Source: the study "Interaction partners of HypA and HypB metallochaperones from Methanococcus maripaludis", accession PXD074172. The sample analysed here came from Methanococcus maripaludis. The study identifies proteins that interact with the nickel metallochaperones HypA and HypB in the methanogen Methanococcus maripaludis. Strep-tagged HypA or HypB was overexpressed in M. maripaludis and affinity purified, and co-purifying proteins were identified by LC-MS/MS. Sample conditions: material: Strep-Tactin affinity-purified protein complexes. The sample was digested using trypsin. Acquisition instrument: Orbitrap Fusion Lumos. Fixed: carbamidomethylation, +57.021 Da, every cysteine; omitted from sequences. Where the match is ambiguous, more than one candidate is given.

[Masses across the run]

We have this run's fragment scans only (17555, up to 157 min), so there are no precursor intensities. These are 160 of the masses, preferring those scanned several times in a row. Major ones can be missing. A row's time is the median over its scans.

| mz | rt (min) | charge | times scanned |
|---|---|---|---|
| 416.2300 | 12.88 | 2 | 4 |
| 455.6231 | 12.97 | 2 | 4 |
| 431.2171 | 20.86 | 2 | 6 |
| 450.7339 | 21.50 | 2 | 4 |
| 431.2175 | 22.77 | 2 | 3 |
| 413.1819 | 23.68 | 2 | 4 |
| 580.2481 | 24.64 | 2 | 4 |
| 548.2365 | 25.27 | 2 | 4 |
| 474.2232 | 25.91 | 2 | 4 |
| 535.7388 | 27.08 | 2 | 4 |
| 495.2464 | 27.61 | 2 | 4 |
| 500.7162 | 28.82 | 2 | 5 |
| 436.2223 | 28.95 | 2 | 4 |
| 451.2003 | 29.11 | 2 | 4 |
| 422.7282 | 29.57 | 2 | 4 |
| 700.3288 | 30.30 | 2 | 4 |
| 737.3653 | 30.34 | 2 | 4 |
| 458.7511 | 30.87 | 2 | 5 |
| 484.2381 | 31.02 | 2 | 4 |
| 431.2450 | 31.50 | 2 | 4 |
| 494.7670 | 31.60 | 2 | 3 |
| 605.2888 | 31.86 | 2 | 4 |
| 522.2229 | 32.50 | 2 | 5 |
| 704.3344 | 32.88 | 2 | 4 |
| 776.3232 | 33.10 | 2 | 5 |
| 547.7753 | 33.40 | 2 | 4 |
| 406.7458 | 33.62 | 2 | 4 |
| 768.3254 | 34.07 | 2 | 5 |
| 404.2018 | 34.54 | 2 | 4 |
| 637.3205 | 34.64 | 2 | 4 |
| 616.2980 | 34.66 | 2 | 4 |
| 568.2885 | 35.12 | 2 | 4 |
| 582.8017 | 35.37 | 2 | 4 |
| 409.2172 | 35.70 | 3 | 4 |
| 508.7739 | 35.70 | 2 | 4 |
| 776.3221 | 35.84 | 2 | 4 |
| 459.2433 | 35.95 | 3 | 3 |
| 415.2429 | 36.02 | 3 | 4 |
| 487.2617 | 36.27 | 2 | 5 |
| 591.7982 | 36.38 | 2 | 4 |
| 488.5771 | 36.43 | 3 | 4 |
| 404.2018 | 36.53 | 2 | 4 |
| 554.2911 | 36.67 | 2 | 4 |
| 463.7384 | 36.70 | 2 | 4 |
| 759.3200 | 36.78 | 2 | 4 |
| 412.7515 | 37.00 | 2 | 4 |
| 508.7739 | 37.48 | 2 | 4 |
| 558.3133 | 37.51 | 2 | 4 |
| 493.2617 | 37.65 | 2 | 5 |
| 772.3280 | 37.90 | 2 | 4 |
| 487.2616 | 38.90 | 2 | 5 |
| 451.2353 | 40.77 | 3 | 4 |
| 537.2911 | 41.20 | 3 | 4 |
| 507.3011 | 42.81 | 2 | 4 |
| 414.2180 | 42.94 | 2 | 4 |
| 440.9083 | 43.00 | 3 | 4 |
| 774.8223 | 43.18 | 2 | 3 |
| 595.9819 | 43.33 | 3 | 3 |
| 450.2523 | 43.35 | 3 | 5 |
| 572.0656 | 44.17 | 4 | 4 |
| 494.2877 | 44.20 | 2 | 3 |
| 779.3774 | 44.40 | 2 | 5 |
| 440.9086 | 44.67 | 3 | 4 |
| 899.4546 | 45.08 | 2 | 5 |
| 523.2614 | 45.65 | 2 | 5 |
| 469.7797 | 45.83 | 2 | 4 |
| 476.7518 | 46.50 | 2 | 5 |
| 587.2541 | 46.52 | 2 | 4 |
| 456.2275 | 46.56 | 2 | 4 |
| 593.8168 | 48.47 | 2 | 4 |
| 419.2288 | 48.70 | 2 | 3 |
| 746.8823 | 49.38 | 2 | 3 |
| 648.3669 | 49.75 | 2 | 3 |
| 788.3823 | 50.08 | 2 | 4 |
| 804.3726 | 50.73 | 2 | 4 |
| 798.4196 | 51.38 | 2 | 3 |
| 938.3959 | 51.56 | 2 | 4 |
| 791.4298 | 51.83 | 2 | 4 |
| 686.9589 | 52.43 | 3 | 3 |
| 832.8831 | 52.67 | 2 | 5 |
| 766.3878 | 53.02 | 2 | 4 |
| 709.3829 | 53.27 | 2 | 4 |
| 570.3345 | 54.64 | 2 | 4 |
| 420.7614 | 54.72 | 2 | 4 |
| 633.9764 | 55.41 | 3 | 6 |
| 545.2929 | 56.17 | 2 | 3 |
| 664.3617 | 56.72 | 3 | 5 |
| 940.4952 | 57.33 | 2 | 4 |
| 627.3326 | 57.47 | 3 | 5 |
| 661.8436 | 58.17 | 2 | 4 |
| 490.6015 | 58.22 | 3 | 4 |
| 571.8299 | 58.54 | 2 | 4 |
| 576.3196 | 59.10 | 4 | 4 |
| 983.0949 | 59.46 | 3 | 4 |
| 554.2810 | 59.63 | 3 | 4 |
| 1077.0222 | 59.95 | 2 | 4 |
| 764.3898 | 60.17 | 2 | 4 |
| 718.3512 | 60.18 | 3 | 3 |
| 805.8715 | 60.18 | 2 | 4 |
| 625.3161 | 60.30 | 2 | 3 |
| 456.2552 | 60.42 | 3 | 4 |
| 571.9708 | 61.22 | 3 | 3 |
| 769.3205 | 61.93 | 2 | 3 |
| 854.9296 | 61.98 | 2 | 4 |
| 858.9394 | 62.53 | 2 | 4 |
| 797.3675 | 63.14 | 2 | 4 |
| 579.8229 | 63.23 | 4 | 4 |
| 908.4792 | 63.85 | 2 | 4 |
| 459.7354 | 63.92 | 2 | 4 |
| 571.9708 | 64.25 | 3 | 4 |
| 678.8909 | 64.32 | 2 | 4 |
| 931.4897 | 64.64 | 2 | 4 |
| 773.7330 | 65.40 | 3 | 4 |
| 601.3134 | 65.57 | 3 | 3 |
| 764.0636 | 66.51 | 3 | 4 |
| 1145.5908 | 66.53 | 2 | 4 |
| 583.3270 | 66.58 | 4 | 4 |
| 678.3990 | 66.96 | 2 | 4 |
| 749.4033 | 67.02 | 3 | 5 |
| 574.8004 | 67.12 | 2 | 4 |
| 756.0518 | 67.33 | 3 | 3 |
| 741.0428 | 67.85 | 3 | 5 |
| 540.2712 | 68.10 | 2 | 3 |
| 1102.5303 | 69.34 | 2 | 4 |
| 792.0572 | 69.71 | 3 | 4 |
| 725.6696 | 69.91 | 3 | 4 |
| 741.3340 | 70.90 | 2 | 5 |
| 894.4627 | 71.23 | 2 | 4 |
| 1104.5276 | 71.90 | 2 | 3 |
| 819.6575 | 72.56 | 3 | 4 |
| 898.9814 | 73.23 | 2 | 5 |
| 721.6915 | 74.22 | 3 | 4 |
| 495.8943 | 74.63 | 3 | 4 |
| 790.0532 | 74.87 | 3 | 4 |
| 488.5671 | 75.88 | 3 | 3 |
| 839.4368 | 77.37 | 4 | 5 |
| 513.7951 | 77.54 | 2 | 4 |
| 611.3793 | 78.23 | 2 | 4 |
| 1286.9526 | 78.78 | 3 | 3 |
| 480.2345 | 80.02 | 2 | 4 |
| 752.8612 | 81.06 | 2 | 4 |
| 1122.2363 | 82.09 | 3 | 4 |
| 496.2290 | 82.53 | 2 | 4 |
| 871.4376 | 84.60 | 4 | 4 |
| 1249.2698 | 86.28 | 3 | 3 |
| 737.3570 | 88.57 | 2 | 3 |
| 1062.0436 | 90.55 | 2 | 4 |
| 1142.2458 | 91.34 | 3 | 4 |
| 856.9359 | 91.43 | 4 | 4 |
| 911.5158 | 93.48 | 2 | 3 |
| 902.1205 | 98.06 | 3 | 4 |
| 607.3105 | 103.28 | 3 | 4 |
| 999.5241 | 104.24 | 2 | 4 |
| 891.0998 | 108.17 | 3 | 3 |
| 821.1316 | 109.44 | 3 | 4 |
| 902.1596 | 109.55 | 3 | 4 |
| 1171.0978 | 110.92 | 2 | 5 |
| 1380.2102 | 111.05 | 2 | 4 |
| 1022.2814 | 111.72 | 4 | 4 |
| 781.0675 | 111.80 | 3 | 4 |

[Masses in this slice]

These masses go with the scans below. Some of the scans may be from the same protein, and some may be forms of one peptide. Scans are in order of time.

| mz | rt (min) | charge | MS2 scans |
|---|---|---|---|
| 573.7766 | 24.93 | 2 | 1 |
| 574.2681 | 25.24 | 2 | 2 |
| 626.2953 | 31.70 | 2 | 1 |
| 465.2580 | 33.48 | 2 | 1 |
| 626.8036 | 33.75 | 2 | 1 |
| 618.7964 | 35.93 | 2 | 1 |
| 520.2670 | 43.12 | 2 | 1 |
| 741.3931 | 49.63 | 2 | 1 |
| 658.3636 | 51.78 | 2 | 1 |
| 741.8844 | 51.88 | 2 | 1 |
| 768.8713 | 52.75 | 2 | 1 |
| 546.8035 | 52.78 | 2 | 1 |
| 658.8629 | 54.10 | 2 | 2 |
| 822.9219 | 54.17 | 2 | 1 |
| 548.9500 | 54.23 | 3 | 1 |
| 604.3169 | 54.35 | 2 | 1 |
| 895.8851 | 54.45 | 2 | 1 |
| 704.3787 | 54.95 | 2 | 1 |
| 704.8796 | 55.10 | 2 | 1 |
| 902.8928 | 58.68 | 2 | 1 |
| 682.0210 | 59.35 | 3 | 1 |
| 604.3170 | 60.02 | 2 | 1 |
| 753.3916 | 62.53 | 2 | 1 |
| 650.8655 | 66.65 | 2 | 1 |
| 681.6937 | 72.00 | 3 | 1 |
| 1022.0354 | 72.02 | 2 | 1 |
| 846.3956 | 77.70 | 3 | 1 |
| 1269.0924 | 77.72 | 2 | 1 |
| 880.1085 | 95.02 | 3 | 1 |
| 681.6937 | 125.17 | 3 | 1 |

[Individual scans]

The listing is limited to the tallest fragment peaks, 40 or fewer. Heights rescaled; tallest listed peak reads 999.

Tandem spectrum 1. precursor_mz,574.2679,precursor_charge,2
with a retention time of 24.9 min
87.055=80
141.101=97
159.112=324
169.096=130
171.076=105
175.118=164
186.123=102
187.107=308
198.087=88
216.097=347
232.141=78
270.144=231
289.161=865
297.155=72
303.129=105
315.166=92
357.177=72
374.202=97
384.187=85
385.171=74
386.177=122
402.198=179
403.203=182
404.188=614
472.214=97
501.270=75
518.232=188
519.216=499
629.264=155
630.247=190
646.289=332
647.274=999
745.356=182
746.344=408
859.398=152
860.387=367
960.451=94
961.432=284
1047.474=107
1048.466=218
Ions assigned: 175.118 y1 | 232.141 y2 | 289.161 y3 | 404.188 y4 | 519.216 y5 | 647.274 y6 | 746.344 y7 | 860.387 y8 | 961.432 y9 | 1048.466 y10 | 187.107 b2 | 402.198 b4 | 501.270 b5 | 386.177 y4-H2O | 629.264 y6-H2O | 630.247 y6-NH3 | 472.214 y9-H2O++ | 169.096 b2-H2O | 270.144 b3-H2O | 384.187 b4-H2O | 385.171 b4-NH3 | 159.112 a2 | 374.202 a4 | 198.087 int. TN-H2O | 216.097 int. TN | 297.155 int. TNV-H2O | 303.129 int. STN | 315.166 int. TNV | 87.055 immonium N
First choice: VSTNVQDN[Deamidated]GGR
Confidence: 0.95
Other contenders: nothing close
Source protein: histidine kinase (MMP1303, Q6LXP6)

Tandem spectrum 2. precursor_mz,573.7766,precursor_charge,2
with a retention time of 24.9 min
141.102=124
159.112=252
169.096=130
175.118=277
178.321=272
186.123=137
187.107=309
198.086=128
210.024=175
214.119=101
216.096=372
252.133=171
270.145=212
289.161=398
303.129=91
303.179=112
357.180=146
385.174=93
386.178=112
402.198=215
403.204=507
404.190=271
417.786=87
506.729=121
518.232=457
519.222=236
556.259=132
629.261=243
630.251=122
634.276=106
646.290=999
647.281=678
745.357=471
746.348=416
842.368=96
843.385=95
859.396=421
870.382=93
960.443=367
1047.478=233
Against scan 1, this peptide measures about 0.98 Da lighter. Recurring here: scan 1's b2, b4, y1 and y3. Moved by the same mass: that scan's y4 to 403.204, y5 to 518.232, y6 to 646.290, y7 to 745.357, y8 to 859.396.
Ions assigned: 175.118 y1 | 289.161 y3 | 403.204 y4 | 518.232 y5 | 646.290 y6 | 745.357 y7 | 859.396 y8 | 960.443 y9 | 1047.478 y10 | 187.107 b2 | 402.198 b4 | 386.178 y4-NH3 | 629.261 y6-NH3 | 842.368 y8-NH3 | 169.096 b2-H2O | 270.145 b3-H2O | 385.174 b4-NH3 | 159.112 a2 | 186.123 int. NV-CO | 198.086 int. TN-H2O | 214.119 int. NV | 216.096 int. TN | 303.129 int. STN
First choice: VSTNVQDNGGR
Confidence: 0.99
Other contenders: nothing close
Source protein: histidine kinase (MMP1303, Q6LXP6)

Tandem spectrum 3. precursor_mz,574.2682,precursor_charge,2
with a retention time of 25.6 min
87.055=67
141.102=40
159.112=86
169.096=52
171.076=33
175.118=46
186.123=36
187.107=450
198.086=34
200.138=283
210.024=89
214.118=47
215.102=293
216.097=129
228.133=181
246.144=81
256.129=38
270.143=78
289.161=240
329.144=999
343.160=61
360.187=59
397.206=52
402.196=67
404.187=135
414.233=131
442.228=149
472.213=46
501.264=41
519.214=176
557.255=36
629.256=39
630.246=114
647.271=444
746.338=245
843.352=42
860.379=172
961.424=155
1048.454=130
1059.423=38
Same precursor as scan 1. Shared peaks include that scan's y3, y4, y5, y6, y7, y8, y9 and y10.
Ions assigned: 175.118 y1 | 289.161 y3 | 404.187 y4 | 519.214 y5 | 647.271 y6 | 746.338 y7 | 860.379 y8 | 961.424 y9 | 1048.454 y10 | 187.107 b2 | 402.196 b4 | 501.264 b5 | 629.256 y6-H2O | 630.246 y6-NH3 | 843.352 y8-NH3 | 472.213 y9-H2O++ | 169.096 b2-H2O | 270.143 b3-H2O | 159.112 a2 | 186.123 int. NV-CO | 198.086 int. TN-H2O | 200.138 int. VQ-CO | 214.118 int. NV | 216.097 int. TN | 228.133 int. VQ | 343.160 int. VQD | 87.055 immonium N
First choice: VSTNVQDN[Deamidated]GGR
Confidence: 0.99
Other contenders: nothing close
Source protein: histidine kinase (MMP1303, Q6LXP6)

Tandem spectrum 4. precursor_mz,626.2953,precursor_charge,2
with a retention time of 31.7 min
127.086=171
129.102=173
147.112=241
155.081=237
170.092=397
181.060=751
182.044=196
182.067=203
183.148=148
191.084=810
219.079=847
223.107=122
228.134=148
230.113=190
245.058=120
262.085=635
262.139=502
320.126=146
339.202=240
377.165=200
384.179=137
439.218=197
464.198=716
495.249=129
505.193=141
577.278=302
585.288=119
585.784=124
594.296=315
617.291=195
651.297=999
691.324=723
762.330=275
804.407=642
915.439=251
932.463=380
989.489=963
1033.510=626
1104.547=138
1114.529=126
Ions assigned: 147.112 y1 | 262.139 y2 | 377.165 y3 | 464.198 y4 | 577.278 y5 | 691.324 y6 | 804.407 y7 | 932.463 y8 | 1033.510 y9 | 1104.547 y10 | 219.079 b2 | 320.126 b3 | 129.102 y1-H2O | 915.439 y8-NH3 | 155.081 b2-CH4SO | 191.084 a2 | 594.296 p-CH4SO++ | 617.291 p-H2O++ | 228.134 int. IN | 230.113 int. TQ
First choice: M[Oxidation]ATQINISDDK
Confidence: 0.99
Other contenders: nothing close
Source protein: histidine kinase (MMP1303, Q6LXP6)

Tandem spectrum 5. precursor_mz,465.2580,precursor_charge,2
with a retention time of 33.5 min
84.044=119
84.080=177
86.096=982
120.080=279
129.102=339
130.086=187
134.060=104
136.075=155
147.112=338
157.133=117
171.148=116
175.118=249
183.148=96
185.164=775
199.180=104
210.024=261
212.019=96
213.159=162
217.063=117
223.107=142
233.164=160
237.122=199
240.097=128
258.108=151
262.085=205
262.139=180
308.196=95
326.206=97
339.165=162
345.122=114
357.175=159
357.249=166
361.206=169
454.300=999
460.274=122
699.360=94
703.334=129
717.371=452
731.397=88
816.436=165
Ions assigned: 147.112 y1 | 357.249 y3 | 454.300 y4 | 262.085 b2 | 129.102 y1-H2O | 130.086 y1-NH3 | 326.206 y6-NH3++ | 345.122 b3-H2O | 308.196 int. IPP | 84.080 immonium K-NH3 | 86.096 immonium L/I
First choice: M[Oxidation]NTIPPIK
Confidence: 0.99
Other contenders: nothing close
Source protein: histidine kinase (MMP1303, Q6LXP6)

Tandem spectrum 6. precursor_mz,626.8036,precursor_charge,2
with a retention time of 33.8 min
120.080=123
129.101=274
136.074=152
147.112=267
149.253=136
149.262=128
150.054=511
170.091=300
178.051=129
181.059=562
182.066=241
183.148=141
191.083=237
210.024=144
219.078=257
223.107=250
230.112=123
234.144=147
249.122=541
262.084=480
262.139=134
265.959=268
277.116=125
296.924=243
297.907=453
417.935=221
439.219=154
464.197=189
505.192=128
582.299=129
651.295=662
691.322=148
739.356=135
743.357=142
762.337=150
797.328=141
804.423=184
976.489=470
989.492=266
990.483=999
Ions assigned: 147.112 y1 | 262.139 y2 | 464.197 y4 | 691.322 y6 | 219.078 b2 | 129.101 y1-H2O | 191.083 a2
First choice: M[Oxidation]ATQINISDDK selected as M+1
Confidence: 0.75
Other contenders: nothing close
Source protein: histidine kinase (MMP1303, Q6LXP6), if the peptide is right

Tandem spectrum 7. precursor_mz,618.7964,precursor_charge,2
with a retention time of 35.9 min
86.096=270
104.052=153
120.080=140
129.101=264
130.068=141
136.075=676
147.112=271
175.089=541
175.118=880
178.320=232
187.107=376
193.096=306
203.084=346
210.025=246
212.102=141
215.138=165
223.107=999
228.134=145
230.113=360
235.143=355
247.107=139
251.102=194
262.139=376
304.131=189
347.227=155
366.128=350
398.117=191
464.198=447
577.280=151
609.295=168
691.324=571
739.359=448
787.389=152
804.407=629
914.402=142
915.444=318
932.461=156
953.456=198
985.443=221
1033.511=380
Ions assigned: 147.112 y1 | 262.139 y2 | 464.198 y4 | 577.280 y5 | 691.324 y6 | 804.407 y7 | 932.461 y8 | 1033.511 y9 | 203.084 b2 | 304.131 b3 | 129.101 y1-H2O | 915.444 y8-NH3 | 175.089 a2 | 609.295 p-H2O++ | 212.102 int. TQ-H2O | 228.134 int. IN | 230.113 int. TQ | 86.096 immonium L/I | 104.052 immonium M
First choice: MATQINISDDK selected as M+1
Confidence: 0.99
Other contenders: nothing close
Source protein: histidine kinase (MMP1303, Q6LXP6)

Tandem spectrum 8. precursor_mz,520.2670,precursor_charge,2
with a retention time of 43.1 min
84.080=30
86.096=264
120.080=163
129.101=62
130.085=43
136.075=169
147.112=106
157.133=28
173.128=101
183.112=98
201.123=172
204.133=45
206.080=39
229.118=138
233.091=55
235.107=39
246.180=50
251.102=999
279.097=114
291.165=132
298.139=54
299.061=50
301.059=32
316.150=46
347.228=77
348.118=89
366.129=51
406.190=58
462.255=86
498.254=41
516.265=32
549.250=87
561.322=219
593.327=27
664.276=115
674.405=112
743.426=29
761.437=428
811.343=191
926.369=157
Ions assigned: 147.112 y1 | 246.180 y2 | 347.228 y3 | 462.255 y4 | 561.322 y5 | 674.405 y6 | 761.437 y7 | 279.097 b2 | 366.129 b3 | 129.101 y1-H2O | 130.085 y1-NH3 | 743.426 y7-H2O | 348.118 b3-H2O | 251.102 a2 | 173.128 int. SI-CO | 183.112 int. SI-H2O | 201.123 int. SI | 298.139 int. VDT-H2O | 316.150 int. VDT | 84.080 immonium K-NH3 | 86.096 immonium L/I | 136.075 immonium Y
First choice: DYSIVDTVK
Confidence: 0.99
Other contenders: nothing close
Source protein: histidine kinase (MMP1303, Q6LXP6)

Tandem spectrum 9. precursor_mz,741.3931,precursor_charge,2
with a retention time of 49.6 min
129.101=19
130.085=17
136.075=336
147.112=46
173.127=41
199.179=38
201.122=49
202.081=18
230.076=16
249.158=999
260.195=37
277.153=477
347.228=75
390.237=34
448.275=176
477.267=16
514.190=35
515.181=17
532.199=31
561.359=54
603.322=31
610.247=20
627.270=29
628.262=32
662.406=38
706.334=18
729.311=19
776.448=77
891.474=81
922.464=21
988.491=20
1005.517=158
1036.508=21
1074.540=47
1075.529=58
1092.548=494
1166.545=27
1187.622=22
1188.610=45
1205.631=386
Ions assigned: 147.112 y1 | 260.195 y2 | 347.228 y3 | 448.275 y4 | 561.359 y5 | 662.406 y6 | 776.448 y7 | 891.474 y8 | 1005.517 y9 | 1092.548 y10 | 1205.631 y11 | 603.322 y11++ | 277.153 b2 | 390.237 b3 | 477.267 b4 | 706.334 b6 | 129.101 y1-H2O | 130.085 y1-NH3 | 988.491 y9-NH3 | 1074.540 y10-H2O | 1075.529 y10-NH3 | 1187.622 y11-H2O | 1188.610 y11-NH3 | 249.158 a2 | 173.127 int. IS-CO | 201.122 int. IS | 202.081 int. SN | 230.076 int. ND | 136.075 immonium Y
First choice: YIISNDNTITSLK
Confidence: 0.99
Other contenders: nothing close
Source protein: histidine kinase (MMP1303, Q6LXP6)

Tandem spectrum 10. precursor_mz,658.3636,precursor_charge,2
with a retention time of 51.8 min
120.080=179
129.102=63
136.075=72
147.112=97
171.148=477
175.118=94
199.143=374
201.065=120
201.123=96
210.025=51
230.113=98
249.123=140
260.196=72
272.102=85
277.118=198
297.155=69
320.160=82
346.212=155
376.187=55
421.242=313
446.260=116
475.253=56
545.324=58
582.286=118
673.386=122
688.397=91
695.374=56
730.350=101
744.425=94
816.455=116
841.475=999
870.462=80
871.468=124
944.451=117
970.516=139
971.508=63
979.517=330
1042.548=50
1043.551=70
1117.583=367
Ions assigned: 147.112 y1 | 260.196 y2 | 446.260 y4 | 545.324 y5 | 673.386 y7 | 744.425 y8 | 841.475 y9 | 421.242 y9++ | 970.516 y10 | 1117.583 y11 | 199.143 b2 | 346.212 b3 | 475.253 b4 | 870.462 b9 | 129.102 y1-H2O | 171.148 a2 | 249.123 int. FE-CO | 277.118 int. FE | 297.155 int. PAGA | 376.187 int. VFE | 120.080 immonium F
First choice: VVFEPAGAVGEIK
Confidence: 0.99
Other contenders: nothing close
Source protein: Elongation factor 1-alpha (tuf, Q6LXI1)

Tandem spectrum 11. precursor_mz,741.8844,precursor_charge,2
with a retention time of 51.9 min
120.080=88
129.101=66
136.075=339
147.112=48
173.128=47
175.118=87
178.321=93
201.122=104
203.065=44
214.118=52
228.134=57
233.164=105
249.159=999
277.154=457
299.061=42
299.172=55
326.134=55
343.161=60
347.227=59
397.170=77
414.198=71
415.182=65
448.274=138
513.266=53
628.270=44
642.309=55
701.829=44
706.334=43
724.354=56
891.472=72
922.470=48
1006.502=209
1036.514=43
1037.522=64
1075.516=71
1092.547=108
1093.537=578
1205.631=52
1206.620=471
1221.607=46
Against scan 9, this peptide measures about 0.98 Da heavier. The peaks in common include scan 9's b2, y1, y3, y4 and y8. Moved by the same mass: that scan's y9 to 1006.502, y10 to 1093.537, y11 to 1206.620.
Ions assigned: 147.112 y1 | 347.227 y3 | 448.274 y4 | 891.472 y8 | 1006.502 y9 | 1093.537 y10 | 1206.620 y11 | 277.154 b2 | 129.101 y1-H2O | 1075.516 y10-H2O | 249.159 a2 | 173.128 int. IS-CO | 201.122 int. IS | 203.065 int. SN[Deamidated] | 136.075 immonium Y
First choice: YIISN[Deamidated]DNTITSLK
Confidence: 0.90
Other contenders: YIISNDN[Deamidated]TITSLK [0.10]
Source protein: histidine kinase (MMP1303, Q6LXP6)

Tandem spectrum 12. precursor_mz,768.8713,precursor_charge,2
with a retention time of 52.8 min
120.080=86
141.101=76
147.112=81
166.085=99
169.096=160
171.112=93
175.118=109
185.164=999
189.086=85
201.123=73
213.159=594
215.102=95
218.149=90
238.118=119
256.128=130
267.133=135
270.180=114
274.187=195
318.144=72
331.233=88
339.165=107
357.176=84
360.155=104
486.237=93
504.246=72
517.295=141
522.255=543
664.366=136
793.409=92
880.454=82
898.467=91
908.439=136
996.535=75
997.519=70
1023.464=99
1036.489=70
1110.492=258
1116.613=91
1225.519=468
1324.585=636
Ions assigned: 147.112 y1 | 218.149 y2 | 331.233 y3 | 517.295 y5 | 664.366 y6 | 793.409 y7 | 908.439 y8 | 1023.464 y9 | 1110.492 y10 | 1225.519 y11 | 1324.585 y12 | 213.159 b2 | 201.123 y2-NH3 | 185.164 a2 | 215.102 int. VD | 120.080 immonium F
First choice: VIVDSDDEFGELAK
Confidence: 0.99
Other contenders: nothing close
Source protein: histidine kinase (MMP1303, Q6LXP6)

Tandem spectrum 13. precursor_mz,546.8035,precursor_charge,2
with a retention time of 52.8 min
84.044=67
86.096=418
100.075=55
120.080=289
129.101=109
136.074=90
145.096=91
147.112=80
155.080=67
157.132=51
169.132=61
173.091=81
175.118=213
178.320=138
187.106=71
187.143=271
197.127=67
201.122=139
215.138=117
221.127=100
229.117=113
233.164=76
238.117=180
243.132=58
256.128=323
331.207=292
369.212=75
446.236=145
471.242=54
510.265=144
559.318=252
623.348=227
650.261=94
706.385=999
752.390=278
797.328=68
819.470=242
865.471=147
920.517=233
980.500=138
Ions assigned: 175.118 y1 | 331.207 y3 | 446.236 y4 | 559.318 y5 | 706.385 y6 | 819.470 y7 | 920.517 y8 | 173.091 b2 | 155.080 b2-H2O | 256.128 b3-H2O | 369.212 b4-H2O | 145.096 a2 | 187.143 int. TI-CO | 197.127 int. TI-H2O | 201.122 int. LD-CO | 215.138 int. TI | 229.117 int. LD | 86.096 immonium L/I | 120.080 immonium F
First choice: ATTIFLDGVR
Confidence: 0.99
Other contenders: nothing close
Source protein: histidine kinase (MMP1303, Q6LXP6)

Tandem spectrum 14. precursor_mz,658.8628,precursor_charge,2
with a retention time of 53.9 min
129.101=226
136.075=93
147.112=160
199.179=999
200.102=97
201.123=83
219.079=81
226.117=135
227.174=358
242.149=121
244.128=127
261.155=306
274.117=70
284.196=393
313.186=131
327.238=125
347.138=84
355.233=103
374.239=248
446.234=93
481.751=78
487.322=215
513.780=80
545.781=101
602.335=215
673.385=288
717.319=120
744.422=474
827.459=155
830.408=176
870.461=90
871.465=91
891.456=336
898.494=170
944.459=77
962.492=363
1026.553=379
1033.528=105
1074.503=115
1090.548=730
Ions assigned: 147.112 y1 | 261.155 y2 | 374.239 y3 | 487.322 y4 | 673.385 y6 | 744.422 y7 | 891.456 y8 | 446.234 y8++ | 962.492 y9 | 481.751 y9++ | 1033.528 y10 | 1090.548 y11 | 545.781 y11++ | 227.174 b2 | 284.196 b3 | 355.233 b4 | 830.408 b9 | 129.101 y1-H2O | 244.128 y2-NH3 | 827.459 y8-CH4SO | 898.494 y9-CH4SO | 1026.553 y11-CH4SO | 513.780 y11-CH4SO++ | 199.179 a2 | 327.238 a4 | 200.102 int. GAA | 219.079 int. AM[Oxidation] | 242.149 int. LGA | 313.186 int. LGAA | 347.138 int. GAAM[Oxidation]
First choice: LLGAAM[Oxidation]AADILNK
Confidence: 0.99
Other contenders: nothing close
Source protein: histidine kinase (MMP1303, Q6LXP6)

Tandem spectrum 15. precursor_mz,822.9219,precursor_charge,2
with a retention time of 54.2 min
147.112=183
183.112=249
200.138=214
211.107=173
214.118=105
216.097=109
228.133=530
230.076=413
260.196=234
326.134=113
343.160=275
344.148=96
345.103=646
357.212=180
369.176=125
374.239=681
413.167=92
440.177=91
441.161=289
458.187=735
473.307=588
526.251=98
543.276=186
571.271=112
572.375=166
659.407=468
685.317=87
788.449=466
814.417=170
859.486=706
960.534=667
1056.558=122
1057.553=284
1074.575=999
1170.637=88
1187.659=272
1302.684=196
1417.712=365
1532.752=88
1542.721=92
Ions assigned: 147.112 y1 | 260.196 y2 | 374.239 y3 | 473.307 y4 | 572.375 y5 | 659.407 y6 | 788.449 y7 | 859.486 y8 | 960.534 y9 | 1074.575 y10 | 1187.659 y11 | 1302.684 y12 | 1417.712 y13 | 228.133 b2 | 343.160 b3 | 458.187 b4 | 571.271 b5 | 685.317 b6 | 357.212 y3-NH3 | 1056.558 y10-H2O | 1057.553 y10-NH3 | 1170.637 y11-NH3 | 211.107 b2-NH3 | 326.134 b3-NH3 | 440.177 b4-H2O | 441.161 b4-NH3 | 200.138 a2 | 543.276 a5 | 814.417 p-NH3++ | 214.118 int. VN | 216.097 int. NT | 230.076 int. ND | 345.103 int. NDD
First choice: INDDLNTAESVVNLK
Confidence: 0.99
Other contenders: nothing close
Source protein: histidine kinase (MMP1303, Q6LXP6)

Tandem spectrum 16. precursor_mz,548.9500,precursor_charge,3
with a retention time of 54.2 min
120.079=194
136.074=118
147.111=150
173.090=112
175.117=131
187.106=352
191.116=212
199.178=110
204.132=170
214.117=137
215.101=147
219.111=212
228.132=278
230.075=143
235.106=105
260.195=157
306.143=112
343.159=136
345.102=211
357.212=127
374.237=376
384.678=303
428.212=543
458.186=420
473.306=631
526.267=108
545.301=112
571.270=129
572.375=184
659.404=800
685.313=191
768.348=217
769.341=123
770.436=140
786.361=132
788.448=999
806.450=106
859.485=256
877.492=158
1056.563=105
Same neutral mass as scan 15, in a different charge state and at about the same time. The peaks in common include scan 15's y1, y2, y3, y4, y5, y6, y7 and y8.
Ions assigned: 147.111 y1 | 260.195 y2 | 374.237 y3 | 473.306 y4 | 572.375 y5 | 659.404 y6 | 788.448 y7 | 859.485 y8 | 228.132 b2 | 343.159 b3 | 458.186 b4 | 571.270 b5 | 685.313 b6 | 786.361 b7 | 357.212 y3-NH3 | 770.436 y7-H2O | 1056.563 y10-H2O | 768.348 b7-H2O | 173.090 int. TA | 187.106 int. SV | 214.117 int. VN | 230.075 int. ND | 345.102 int. NDD
First choice: INDDLNTAESVVNLK
Confidence: 0.99
Other contenders: nothing close
Source protein: histidine kinase (MMP1303, Q6LXP6)

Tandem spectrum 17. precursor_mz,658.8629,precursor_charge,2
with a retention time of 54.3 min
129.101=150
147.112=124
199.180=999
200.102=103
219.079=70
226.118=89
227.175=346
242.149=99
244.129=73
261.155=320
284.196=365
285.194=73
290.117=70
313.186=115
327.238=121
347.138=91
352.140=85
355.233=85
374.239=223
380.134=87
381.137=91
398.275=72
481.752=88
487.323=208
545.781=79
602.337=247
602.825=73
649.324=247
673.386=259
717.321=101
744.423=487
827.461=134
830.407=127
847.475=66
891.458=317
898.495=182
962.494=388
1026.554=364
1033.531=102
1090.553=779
Same precursor as scan 14 and at about the same time. The peaks in common include that scan's y6, y7, y8, y9, y9++, y10, y11 and y11++.
Ions assigned: 147.112 y1 | 261.155 y2 | 374.239 y3 | 487.323 y4 | 673.386 y6 | 744.423 y7 | 891.458 y8 | 962.494 y9 | 481.752 y9++ | 1033.531 y10 | 1090.553 y11 | 545.781 y11++ | 227.175 b2 | 284.196 b3 | 355.233 b4 | 830.407 b9 | 129.101 y1-H2O | 244.129 y2-NH3 | 827.461 y8-CH4SO | 898.495 y9-CH4SO | 1026.554 y11-CH4SO | 199.180 a2 | 327.238 a4 | 200.102 int. GAA | 219.079 int. AM[Oxidation] | 242.149 int. LGA | 290.117 int. AAM[Oxidation] | 313.186 int. LGAA | 347.138 int. GAAM[Oxidation]
First choice: LLGAAM[Oxidation]AADILNK
Confidence: 0.99
Other contenders: nothing close
Source protein: histidine kinase (MMP1303, Q6LXP6)

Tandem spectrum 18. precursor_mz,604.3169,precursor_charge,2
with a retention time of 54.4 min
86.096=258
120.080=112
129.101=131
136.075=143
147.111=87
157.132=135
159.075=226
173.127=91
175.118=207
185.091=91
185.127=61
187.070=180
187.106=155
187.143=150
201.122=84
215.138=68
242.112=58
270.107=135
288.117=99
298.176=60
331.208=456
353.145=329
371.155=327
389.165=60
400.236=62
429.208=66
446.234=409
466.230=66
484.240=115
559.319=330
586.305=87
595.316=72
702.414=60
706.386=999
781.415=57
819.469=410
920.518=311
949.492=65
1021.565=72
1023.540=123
Compared with scan 13, the neutral mass is about 115.03 Da heavier. Shared peaks include scan 13's y1, y3, y4, y5, y6, y7 and y8. Moved by the same mass: that scan's b2 to 288.117 (b3 here).
Ions assigned: 175.118 y1 | 331.208 y3 | 446.234 y4 | 559.319 y5 | 706.386 y6 | 819.469 y7 | 920.518 y8 | 1021.565 y9 | 187.070 b2 | 288.117 b3 | 389.165 b4 | 429.208 y4-NH3 | 270.107 b3-H2O | 371.155 b4-H2O | 484.240 b5-H2O | 159.075 a2 | 595.316 p-H2O++ | 187.143 int. TI-CO | 215.138 int. TI | 86.096 immonium L/I | 120.080 immonium F
First choice: DATTIFLDGVR
Confidence: 0.99
Other contenders: nothing close
Source protein: histidine kinase (MMP1303, Q6LXP6)

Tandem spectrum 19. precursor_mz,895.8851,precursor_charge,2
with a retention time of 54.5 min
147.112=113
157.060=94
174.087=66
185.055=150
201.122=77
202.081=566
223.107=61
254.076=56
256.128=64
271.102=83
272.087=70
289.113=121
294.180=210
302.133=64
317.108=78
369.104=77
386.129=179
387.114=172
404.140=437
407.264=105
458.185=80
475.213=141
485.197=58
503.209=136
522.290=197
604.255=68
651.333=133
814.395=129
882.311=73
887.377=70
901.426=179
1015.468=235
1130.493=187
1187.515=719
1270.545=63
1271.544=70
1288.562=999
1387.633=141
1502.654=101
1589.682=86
Ions assigned: 147.112 y1 | 294.180 y2 | 407.264 y3 | 522.290 y4 | 651.333 y5 | 814.395 y6 | 901.426 y7 | 1015.468 y8 | 1130.493 y9 | 1187.515 y10 | 1288.562 y11 | 1387.633 y12 | 1502.654 y13 | 1589.682 y14 | 202.081 b2 | 289.113 b3 | 404.140 b4 | 503.209 b5 | 604.255 b6 | 1270.545 y11-H2O | 1271.544 y11-NH3 | 185.055 b2-NH3 | 271.102 b3-H2O | 272.087 b3-NH3 | 386.129 b4-H2O | 387.114 b4-NH3 | 485.197 b5-H2O | 174.087 a2 | 475.213 a5 | 887.377 p-NH3++ | 201.122 int. VT | 302.133 int. SDV | 317.108 int. NSD
First choice: SNSDVTGDNSYEDLFK
Confidence: 0.99
Other contenders: nothing close
Source protein: histidine kinase (MMP1303, Q6LXP6)

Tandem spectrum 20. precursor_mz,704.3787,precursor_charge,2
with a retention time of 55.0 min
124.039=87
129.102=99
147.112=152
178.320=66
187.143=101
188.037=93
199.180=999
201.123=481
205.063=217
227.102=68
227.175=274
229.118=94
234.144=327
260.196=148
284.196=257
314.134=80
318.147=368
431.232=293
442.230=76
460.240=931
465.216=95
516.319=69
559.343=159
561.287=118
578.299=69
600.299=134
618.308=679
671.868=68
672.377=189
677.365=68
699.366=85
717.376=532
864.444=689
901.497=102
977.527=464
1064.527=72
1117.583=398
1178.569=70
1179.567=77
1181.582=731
Ions assigned: 147.112 y1 | 234.144 y2 | 460.240 y4 | 561.287 y5 | 618.308 y6 | 717.376 y7 | 864.444 y8 | 977.527 y9 | 1181.582 y11 | 227.175 b2 | 284.196 b3 | 431.232 b4 | 129.102 y1-H2O | 442.230 y4-H2O | 600.299 y6-H2O | 699.366 y7-H2O | 1117.583 y11-CH4SO | 199.180 a2 | 672.377 p-CH4SO++ | 205.063 int. GM[Oxidation] | 227.102 int. PE | 314.134 int. PES | 318.147 int. IGM[Oxidation] | 465.216 int. GM[Oxidation]LF
First choice: IIGM[Oxidation]LFVGTPESK
Confidence: 0.99
Other contenders: nothing close
Source protein: histidine kinase (MMP1303, Q6LXP6)

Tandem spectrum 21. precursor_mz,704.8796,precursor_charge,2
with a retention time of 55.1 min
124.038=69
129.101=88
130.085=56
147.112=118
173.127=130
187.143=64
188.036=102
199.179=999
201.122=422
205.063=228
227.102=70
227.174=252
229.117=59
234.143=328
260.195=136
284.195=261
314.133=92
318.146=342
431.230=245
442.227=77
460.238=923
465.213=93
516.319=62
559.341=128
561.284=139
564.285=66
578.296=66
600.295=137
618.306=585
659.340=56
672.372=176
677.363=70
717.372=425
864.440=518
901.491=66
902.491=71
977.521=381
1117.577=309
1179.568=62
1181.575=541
Ions assigned: 147.112 y1 | 234.143 y2 | 460.238 y4 | 561.284 y5 | 618.306 y6 | 717.372 y7 | 864.440 y8 | 977.521 y9 | 1181.575 y11 | 227.174 b2 | 284.195 b3 | 431.230 b4 | 129.101 y1-H2O | 130.085 y1-NH3 | 442.227 y4-H2O | 600.295 y6-H2O | 1117.577 y11-CH4SO | 199.179 a2 | 205.063 int. GM[Oxidation] | 227.102 int. PE | 314.133 int. PES | 318.146 int. IGM[Oxidation] | 465.213 int. GM[Oxidation]LF
First choice: IIGM[Oxidation]LFVGTPESK selected as M+1
Confidence: 0.99
Other contenders: nothing close
Source protein: histidine kinase (MMP1303, Q6LXP6)

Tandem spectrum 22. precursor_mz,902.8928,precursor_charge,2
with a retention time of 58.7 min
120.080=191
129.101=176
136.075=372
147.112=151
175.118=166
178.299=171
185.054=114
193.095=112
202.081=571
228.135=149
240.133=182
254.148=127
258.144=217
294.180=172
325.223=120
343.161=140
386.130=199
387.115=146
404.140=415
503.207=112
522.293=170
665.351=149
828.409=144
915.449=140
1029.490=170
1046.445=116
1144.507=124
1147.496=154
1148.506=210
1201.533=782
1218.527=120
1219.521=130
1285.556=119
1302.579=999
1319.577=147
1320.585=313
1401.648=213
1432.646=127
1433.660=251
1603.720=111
Against scan 19, the neutral mass is about 14.02 Da heavier. Recurring here: scan 19's b2, b4, b5, y1, y2 and y4. Shifted by that mass: that scan's y5 to 665.351, y6 to 828.409, y7 to 915.449, y8 to 1029.490, y9 to 1144.507.
Ions assigned: 147.112 y1 | 294.180 y2 | 522.293 y4 | 665.351 y5 | 828.409 y6 | 915.449 y7 | 1029.490 y8 | 1144.507 y9 | 1201.533 y10 | 1302.579 y11 | 1401.648 y12 | 1603.720 y14 | 202.081 b2 | 404.140 b4 | 503.207 b5 | 129.101 y1-H2O | 1285.556 y11-NH3 | 185.054 b2-NH3 | 386.130 b4-H2O | 387.115 b4-NH3 | 240.133 int. VTG-H2O | 258.144 int. VTG | 120.080 immonium F | 136.075 immonium Y
First choice: SNSDVTGDNSYE[Methyl]DLFK
Confidence: 0.90
Other contenders: nothing close
Source protein: histidine kinase (MMP1303, Q6LXP6)

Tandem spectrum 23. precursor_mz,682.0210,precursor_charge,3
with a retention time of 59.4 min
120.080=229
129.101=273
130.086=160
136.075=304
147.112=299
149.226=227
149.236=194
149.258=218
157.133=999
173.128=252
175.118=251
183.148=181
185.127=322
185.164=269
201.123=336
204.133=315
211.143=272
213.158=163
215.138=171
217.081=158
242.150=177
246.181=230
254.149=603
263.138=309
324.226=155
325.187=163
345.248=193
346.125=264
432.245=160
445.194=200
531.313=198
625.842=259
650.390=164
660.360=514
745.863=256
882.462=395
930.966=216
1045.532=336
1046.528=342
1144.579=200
Ions assigned: 147.112 y1 | 204.133 y2 | 432.245 y4 | 531.313 y5 | 882.462 y8 | 1045.532 y9 | 1144.579 y10 | 185.127 b2 | 242.150 b3 | 129.101 y1-H2O | 130.086 y1-NH3 | 325.187 b4-H2O | 157.133 a2 | 346.125 int. SEE | 445.194 int. VSEE | 136.075 immonium Y | 1046.528 y9 isotope
First choice: AIGTLVSEEVYN[Deamidated]HVVLDGK
Confidence: 0.95
Other contenders: nothing close
Source protein: histidine kinase (MMP1303, Q6LXP6)

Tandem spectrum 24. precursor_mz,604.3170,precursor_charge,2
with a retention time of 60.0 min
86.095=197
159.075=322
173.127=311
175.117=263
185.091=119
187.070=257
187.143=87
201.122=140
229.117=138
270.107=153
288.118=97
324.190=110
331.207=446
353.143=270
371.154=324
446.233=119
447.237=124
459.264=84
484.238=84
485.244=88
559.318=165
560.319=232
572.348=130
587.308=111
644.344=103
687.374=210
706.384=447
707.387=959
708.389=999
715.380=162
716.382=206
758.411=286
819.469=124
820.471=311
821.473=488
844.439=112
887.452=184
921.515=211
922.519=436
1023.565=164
Same precursor as scan 18, but 6 min later. Shared peaks include that scan's b2, b3, y1, y3, y4, y5, y6 and y7.
Ions assigned: 175.117 y1 | 331.207 y3 | 446.233 y4 | 559.318 y5 | 706.384 y6 | 819.469 y7 | 187.070 b2 | 288.118 b3 | 270.107 b3-H2O | 371.154 b4-H2O | 484.238 b5-H2O | 159.075 a2 | 86.095 immonium L/I
First choice: DATTIFLDGVR
Confidence: 0.99
Other contenders: nothing close
Source protein: histidine kinase (MMP1303, Q6LXP6)

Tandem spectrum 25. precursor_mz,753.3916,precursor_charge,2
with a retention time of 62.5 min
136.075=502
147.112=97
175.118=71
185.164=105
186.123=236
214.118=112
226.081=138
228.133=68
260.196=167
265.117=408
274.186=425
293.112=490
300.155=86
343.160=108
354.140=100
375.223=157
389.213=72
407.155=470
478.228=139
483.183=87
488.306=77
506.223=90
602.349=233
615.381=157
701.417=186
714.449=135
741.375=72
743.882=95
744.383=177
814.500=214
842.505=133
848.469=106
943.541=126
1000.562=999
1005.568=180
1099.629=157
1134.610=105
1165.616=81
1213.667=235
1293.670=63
Ions assigned: 147.112 y1 | 260.196 y2 | 375.223 y3 | 488.306 y4 | 602.349 y5 | 701.417 y6 | 814.500 y7 | 943.541 y8 | 1000.562 y9 | 1099.629 y10 | 1213.667 y11 | 293.112 b2 | 407.155 b3 | 506.223 b4 | 265.117 a2 | 478.228 a4 | 744.383 p-H2O++ | 186.123 int. NV-CO | 214.118 int. NV | 228.133 int. NI | 300.155 int. GEL | 343.160 int. ENV | 136.075 immonium Y
First choice: YENVGELVNIDIK
Confidence: 0.99
Other contenders: nothing close
Source protein: histidine kinase (MMP1303, Q6LXP6)
Likely interfering peptide: QNQEYQVLLDVR, charge 2, m/z 752.89; its peaks: 175.118 y1 | 274.186 y2 | 389.213 y3 | 615.381 y5 | 714.449 y6 | 842.505 y7 | 1005.568 y8 | 1134.610 y9

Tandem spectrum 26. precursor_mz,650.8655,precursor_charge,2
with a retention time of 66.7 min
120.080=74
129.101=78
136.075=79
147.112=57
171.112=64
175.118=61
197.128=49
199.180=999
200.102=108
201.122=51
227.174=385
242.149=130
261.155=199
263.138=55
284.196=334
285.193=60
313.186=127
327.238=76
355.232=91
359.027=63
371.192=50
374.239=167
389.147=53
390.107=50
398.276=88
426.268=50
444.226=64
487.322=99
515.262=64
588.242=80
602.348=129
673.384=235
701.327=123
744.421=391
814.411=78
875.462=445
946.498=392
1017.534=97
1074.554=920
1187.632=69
Against scan 14, this peptide measures about 15.99 Da lighter. The peaks in common include scan 14's b3, b4, y1, y2, y3, y4, y6 and y7. Shifted by that mass: scan 14's b9 to 814.411, y8 to 875.462, y9 to 946.498, y10 to 1017.534, y11 to 1074.554.
Ions assigned: 147.112 y1 | 261.155 y2 | 374.239 y3 | 487.322 y4 | 602.348 y5 | 673.384 y6 | 744.421 y7 | 875.462 y8 | 946.498 y9 | 1017.534 y10 | 1074.554 y11 | 1187.632 y12 | 227.174 b2 | 284.196 b3 | 355.232 b4 | 426.268 b5 | 814.411 b9 | 129.101 y1-H2O | 199.180 a2 | 327.238 a4 | 398.276 a5 | 171.112 int. LG | 200.102 int. GAA | 242.149 int. LGA | 313.186 int. LGAA | 371.192 int. AADI | 389.147 int. MAAD
First choice: LLGAAMAADILNK
Confidence: 0.99
Other contenders: nothing close
Source protein: histidine kinase (MMP1303, Q6LXP6)

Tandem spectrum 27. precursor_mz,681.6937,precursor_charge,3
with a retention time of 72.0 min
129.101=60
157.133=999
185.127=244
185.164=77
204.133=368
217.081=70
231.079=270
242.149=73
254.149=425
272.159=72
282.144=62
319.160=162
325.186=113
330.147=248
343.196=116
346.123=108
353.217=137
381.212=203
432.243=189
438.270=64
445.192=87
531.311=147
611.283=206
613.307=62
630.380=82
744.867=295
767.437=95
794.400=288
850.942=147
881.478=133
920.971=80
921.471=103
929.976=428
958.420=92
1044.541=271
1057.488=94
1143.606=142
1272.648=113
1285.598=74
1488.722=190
Against scan 23, the neutral mass is about 0.98 Da lighter. The peaks in common include scan 23's b2, b3, y2, y4 and y5. Moved by the same mass: scan 23's y8 to 881.478, y9 to 1044.541, y10 to 1143.606.
Ions assigned: 204.133 y2 | 319.160 y3 | 432.243 y4 | 531.311 y5 | 630.380 y6 | 767.437 y7 | 881.478 y8 | 1044.541 y9 | 1143.606 y10 | 1272.648 y11 | 1488.722 y13 | 744.867 y13++ | 794.400 y14++ | 850.942 y15++ | 929.976 y17++ | 185.127 b2 | 242.149 b3 | 343.196 b4 | 129.101 y1-H2O | 920.971 y17-H2O++ | 921.471 y17-NH3++ | 325.186 b4-H2O | 438.270 b5-H2O | 157.133 a2 | 217.081 int. SE | 254.149 int. IGT-H2O | 272.159 int. IGT | 346.123 int. SEE | 445.192 int. VSEE
First choice: AIGTLVSEEVYNHVVLDGK
Confidence: 0.99
Other contenders: nothing close
Source protein: histidine kinase (MMP1303, Q6LXP6)

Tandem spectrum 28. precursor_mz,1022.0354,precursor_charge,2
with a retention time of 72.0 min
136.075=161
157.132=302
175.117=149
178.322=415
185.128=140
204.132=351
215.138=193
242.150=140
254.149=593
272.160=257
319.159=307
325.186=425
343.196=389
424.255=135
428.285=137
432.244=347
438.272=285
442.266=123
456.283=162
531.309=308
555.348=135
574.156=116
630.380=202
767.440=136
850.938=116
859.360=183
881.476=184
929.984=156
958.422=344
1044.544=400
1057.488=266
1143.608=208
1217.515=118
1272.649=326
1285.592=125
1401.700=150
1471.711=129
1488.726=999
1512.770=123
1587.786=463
Same neutral mass as scan 27, in a different charge state and at about the same time. Shared peaks include scan 27's y7, y8, y9, y10, y11, y13, y15++ and y17++.
Ions assigned: 204.132 y2 | 319.159 y3 | 432.244 y4 | 531.309 y5 | 630.380 y6 | 767.440 y7 | 881.476 y8 | 1044.544 y9 | 1143.608 y10 | 1272.649 y11 | 1401.700 y12 | 1488.726 y13 | 1587.786 y14 | 850.938 y15++ | 929.984 y17++ | 185.128 b2 | 242.150 b3 | 343.196 b4 | 456.283 b5 | 555.348 b6 | 1512.770 b14 | 1471.711 y13-NH3 | 325.186 b4-H2O | 438.272 b5-H2O | 157.132 a2 | 428.285 a5 | 215.138 int. TL | 254.149 int. IGT-H2O | 272.160 int. IGT | 136.075 immonium Y
First choice: AIGTLVSEEVYNHVVLDGK
Confidence: 0.99
Other contenders: nothing close
Source protein: histidine kinase (MMP1303, Q6LXP6)

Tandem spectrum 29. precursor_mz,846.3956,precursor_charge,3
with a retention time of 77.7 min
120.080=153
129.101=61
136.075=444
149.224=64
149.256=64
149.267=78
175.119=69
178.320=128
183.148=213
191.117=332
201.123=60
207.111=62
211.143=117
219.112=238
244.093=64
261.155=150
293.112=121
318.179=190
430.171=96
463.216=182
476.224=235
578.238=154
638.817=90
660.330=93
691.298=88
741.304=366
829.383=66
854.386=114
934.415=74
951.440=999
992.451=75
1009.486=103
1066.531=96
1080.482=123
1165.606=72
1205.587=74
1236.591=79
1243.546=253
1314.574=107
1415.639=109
Ions assigned: 261.155 y2 | 463.216 y4 | 578.238 y5 | 741.304 y6 | 854.386 y7 | 951.440 y8 | 476.224 y8++ | 1080.482 y9 | 1243.546 y10 | 1314.574 y11 | 1415.639 y12 | 219.112 b2 | 318.179 b3 | 660.330 b6 | 1009.486 b8 | 129.101 y1-H2O | 934.415 y8-NH3 | 829.383 b7-NH3 | 992.451 b8-NH3 | 1205.587 b10-H2O | 191.117 a2 | 183.148 int. PI-CO | 211.143 int. PI | 244.093 int. NE | 293.112 int. YE | 430.171 int. NEW | 120.080 immonium F | 136.075 immonium Y
First choice: AFVVNEWYLTAYEPIYDSDNK
Confidence: 0.99
Other contenders: nothing close
Source protein: histidine kinase (MMP1303, Q6LXP6)

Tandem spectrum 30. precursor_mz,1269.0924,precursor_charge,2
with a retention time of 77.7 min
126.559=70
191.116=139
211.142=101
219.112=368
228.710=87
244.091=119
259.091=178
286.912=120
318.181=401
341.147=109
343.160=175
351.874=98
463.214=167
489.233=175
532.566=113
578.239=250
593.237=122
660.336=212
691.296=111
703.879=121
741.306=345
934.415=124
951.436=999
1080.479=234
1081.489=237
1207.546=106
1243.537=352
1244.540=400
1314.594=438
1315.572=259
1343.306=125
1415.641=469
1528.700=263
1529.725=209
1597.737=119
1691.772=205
The same neutral mass as scan 29, in a different charge state and at about the same time. The peaks in common include that scan's y4, y5, y6, y8, y9, y10, y11 and y12.
Ions assigned: 463.214 y4 | 578.239 y5 | 741.306 y6 | 951.436 y8 | 1080.479 y9 | 1243.537 y10 | 1314.594 y11 | 1415.641 y12 | 1528.700 y13 | 1691.772 y14 | 219.112 b2 | 318.181 b3 | 660.336 b6 | 934.415 y8-NH3 | 191.116 a2 | 211.142 int. PI | 244.091 int. NE | 343.160 int. VNE | 489.233 int. PIYD | 1081.489 y9 isotope | 1244.540 y10 isotope
First choice: AFVVNEWYLTAYEPIYDSDNK
Confidence: 0.99
Other contenders: nothing close
Source protein: histidine kinase (MMP1303, Q6LXP6)

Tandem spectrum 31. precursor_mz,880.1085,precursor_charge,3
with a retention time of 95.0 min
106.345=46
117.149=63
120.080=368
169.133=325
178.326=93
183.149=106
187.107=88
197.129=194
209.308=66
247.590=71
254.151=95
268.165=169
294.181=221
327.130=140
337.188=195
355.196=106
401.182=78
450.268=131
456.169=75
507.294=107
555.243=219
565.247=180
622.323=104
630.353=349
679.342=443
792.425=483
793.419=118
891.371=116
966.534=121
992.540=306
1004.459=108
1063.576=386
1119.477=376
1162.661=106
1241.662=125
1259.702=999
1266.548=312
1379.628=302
Ions assigned: 294.181 y2 | 197.129 y3++ | 507.294 y4 | 254.151 y4++ | 622.323 y5 | 679.342 y6 | 792.425 y7 | 992.540 y9 | 1063.576 y10 | 1162.661 y11 | 1259.702 y12 | 630.353 y12++ | 565.247 b5 | 891.371 b8 | 1004.459 b9 | 1119.477 b10 | 1266.548 b11 | 1379.628 b12 | 268.165 int. PVA | 327.130 int. NPD | 355.196 int. PVAS | 555.243 int. PDNID | 120.080 immonium F
First choice: M[Oxidation]VGFNPDNIDFIPVASLLGDNVFK
Confidence: 0.99
Other contenders: nothing close
Source protein: Elongation factor 1-alpha (tuf, Q6LXI1)

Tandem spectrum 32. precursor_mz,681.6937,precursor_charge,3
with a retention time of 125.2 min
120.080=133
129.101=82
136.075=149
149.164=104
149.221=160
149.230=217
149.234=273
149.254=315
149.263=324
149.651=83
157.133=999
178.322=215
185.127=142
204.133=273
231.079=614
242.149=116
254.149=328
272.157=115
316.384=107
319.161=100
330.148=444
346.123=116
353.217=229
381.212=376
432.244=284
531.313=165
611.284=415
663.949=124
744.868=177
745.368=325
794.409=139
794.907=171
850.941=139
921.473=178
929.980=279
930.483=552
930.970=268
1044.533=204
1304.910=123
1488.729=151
The same precursor as scan 27, but 53 min later. The peaks in common include that scan's y4, y5, y9, y13, y13++, y14++, y15++ and y17++.
Ions assigned: 204.133 y2 | 319.161 y3 | 432.244 y4 | 531.313 y5 | 1044.533 y9 | 1488.729 y13 | 744.868 y13++ | 794.409 y14++ | 850.941 y15++ | 929.980 y17++ | 185.127 b2 | 242.149 b3 | 129.101 y1-H2O | 921.473 y17-NH3++ | 157.133 a2 | 254.149 int. IGT-H2O | 272.157 int. IGT | 346.123 int. SEE | 136.075 immonium Y | 794.907 y14++ isotope | 930.483 y17++ isotope
First choice: AIGTLVSEEVYNHVVLDGK
Confidence: 0.99
Other contenders: nothing close
Source protein: histidine kinase (MMP1303, Q6LXP6)

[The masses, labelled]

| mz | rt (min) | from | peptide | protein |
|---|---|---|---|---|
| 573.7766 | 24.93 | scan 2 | VSTNVQDNGGR | histidine kinase (Q6LXP6) |
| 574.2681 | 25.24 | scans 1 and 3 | VSTNVQDN[Deamidated]GGR | histidine kinase (Q6LXP6) |
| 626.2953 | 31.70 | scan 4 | M[Oxidation]ATQINISDDK | histidine kinase (Q6LXP6) |
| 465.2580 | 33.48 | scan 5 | M[Oxidation]NTIPPIK | histidine kinase (Q6LXP6) |
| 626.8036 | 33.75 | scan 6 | M[Oxidation]ATQINISDDK selected as M+1 (uncertain) | histidine kinase (Q6LXP6), if the peptide is right |
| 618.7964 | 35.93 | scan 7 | MATQINISDDK selected as M+1 | histidine kinase (Q6LXP6) |
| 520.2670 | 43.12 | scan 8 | DYSIVDTVK | histidine kinase (Q6LXP6) |
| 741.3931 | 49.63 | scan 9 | YIISNDNTITSLK | histidine kinase (Q6LXP6) |
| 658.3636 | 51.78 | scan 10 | VVFEPAGAVGEIK | tuf |
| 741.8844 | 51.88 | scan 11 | YIISN[Deamidated]DNTITSLK (site uncertain) | histidine kinase (Q6LXP6) |
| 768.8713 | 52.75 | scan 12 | VIVDSDDEFGELAK | histidine kinase (Q6LXP6) |
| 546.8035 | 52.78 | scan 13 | ATTIFLDGVR | histidine kinase (Q6LXP6) |
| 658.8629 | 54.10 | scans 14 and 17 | LLGAAM[Oxidation]AADILNK | histidine kinase (Q6LXP6) |
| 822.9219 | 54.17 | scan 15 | INDDLNTAESVVNLK | histidine kinase (Q6LXP6) |
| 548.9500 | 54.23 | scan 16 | INDDLNTAESVVNLK | histidine kinase (Q6LXP6) |
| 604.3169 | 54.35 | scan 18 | DATTIFLDGVR | histidine kinase (Q6LXP6) |
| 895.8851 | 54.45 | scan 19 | SNSDVTGDNSYEDLFK | histidine kinase (Q6LXP6) |
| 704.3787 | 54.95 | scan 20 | IIGM[Oxidation]LFVGTPESK | histidine kinase (Q6LXP6) |
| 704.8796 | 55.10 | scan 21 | IIGM[Oxidation]LFVGTPESK selected as M+1 | histidine kinase (Q6LXP6) |
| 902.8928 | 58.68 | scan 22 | SNSDVTGDNSYE[Methyl]DLFK | histidine kinase (Q6LXP6) |
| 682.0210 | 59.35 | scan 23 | AIGTLVSEEVYN[Deamidated]HVVLDGK | histidine kinase (Q6LXP6) |
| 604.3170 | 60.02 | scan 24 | DATTIFLDGVR | histidine kinase (Q6LXP6) |
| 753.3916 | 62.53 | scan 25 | YENVGELVNIDIK | histidine kinase (Q6LXP6) |
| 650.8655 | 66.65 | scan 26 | LLGAAMAADILNK | histidine kinase (Q6LXP6) |
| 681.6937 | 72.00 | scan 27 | AIGTLVSEEVYNHVVLDGK | histidine kinase (Q6LXP6) |
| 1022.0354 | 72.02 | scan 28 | AIGTLVSEEVYNHVVLDGK | histidine kinase (Q6LXP6) |
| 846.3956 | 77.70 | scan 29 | AFVVNEWYLTAYEPIYDSDNK | histidine kinase (Q6LXP6) |
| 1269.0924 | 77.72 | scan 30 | AFVVNEWYLTAYEPIYDSDNK | histidine kinase (Q6LXP6) |
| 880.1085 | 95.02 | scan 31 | M[Oxidation]VGFNPDNIDFIPVASLLGDNVFK | tuf |
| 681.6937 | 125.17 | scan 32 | AIGTLVSEEVYNHVVLDGK | histidine kinase (Q6LXP6) |

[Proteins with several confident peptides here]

- Scans 1, 2, 3, 4, 5, 7, 8, 9, 11, 12, 13, 14, 15, 16, 17, 18, 19, 20, 21, 22, 23, 24, 25, 26, 27, 28, 29, 30 and 32: 15 peptides of histidine kinase (MMP1303, Q6LXP6). These scans cover residues 1-8, 49-63, 73-85, 121-136, 157-169, 201-222, 227-267, 273-306, 363-376 and 381-391 of its 639 residues. Scan 6 may belong here too.
- Scans 10 and 31: 2 peptides of Elongation factor 1-alpha (tuf, Q6LXI1). These scans cover residues 175-198 and 261-273 of its 428 residues.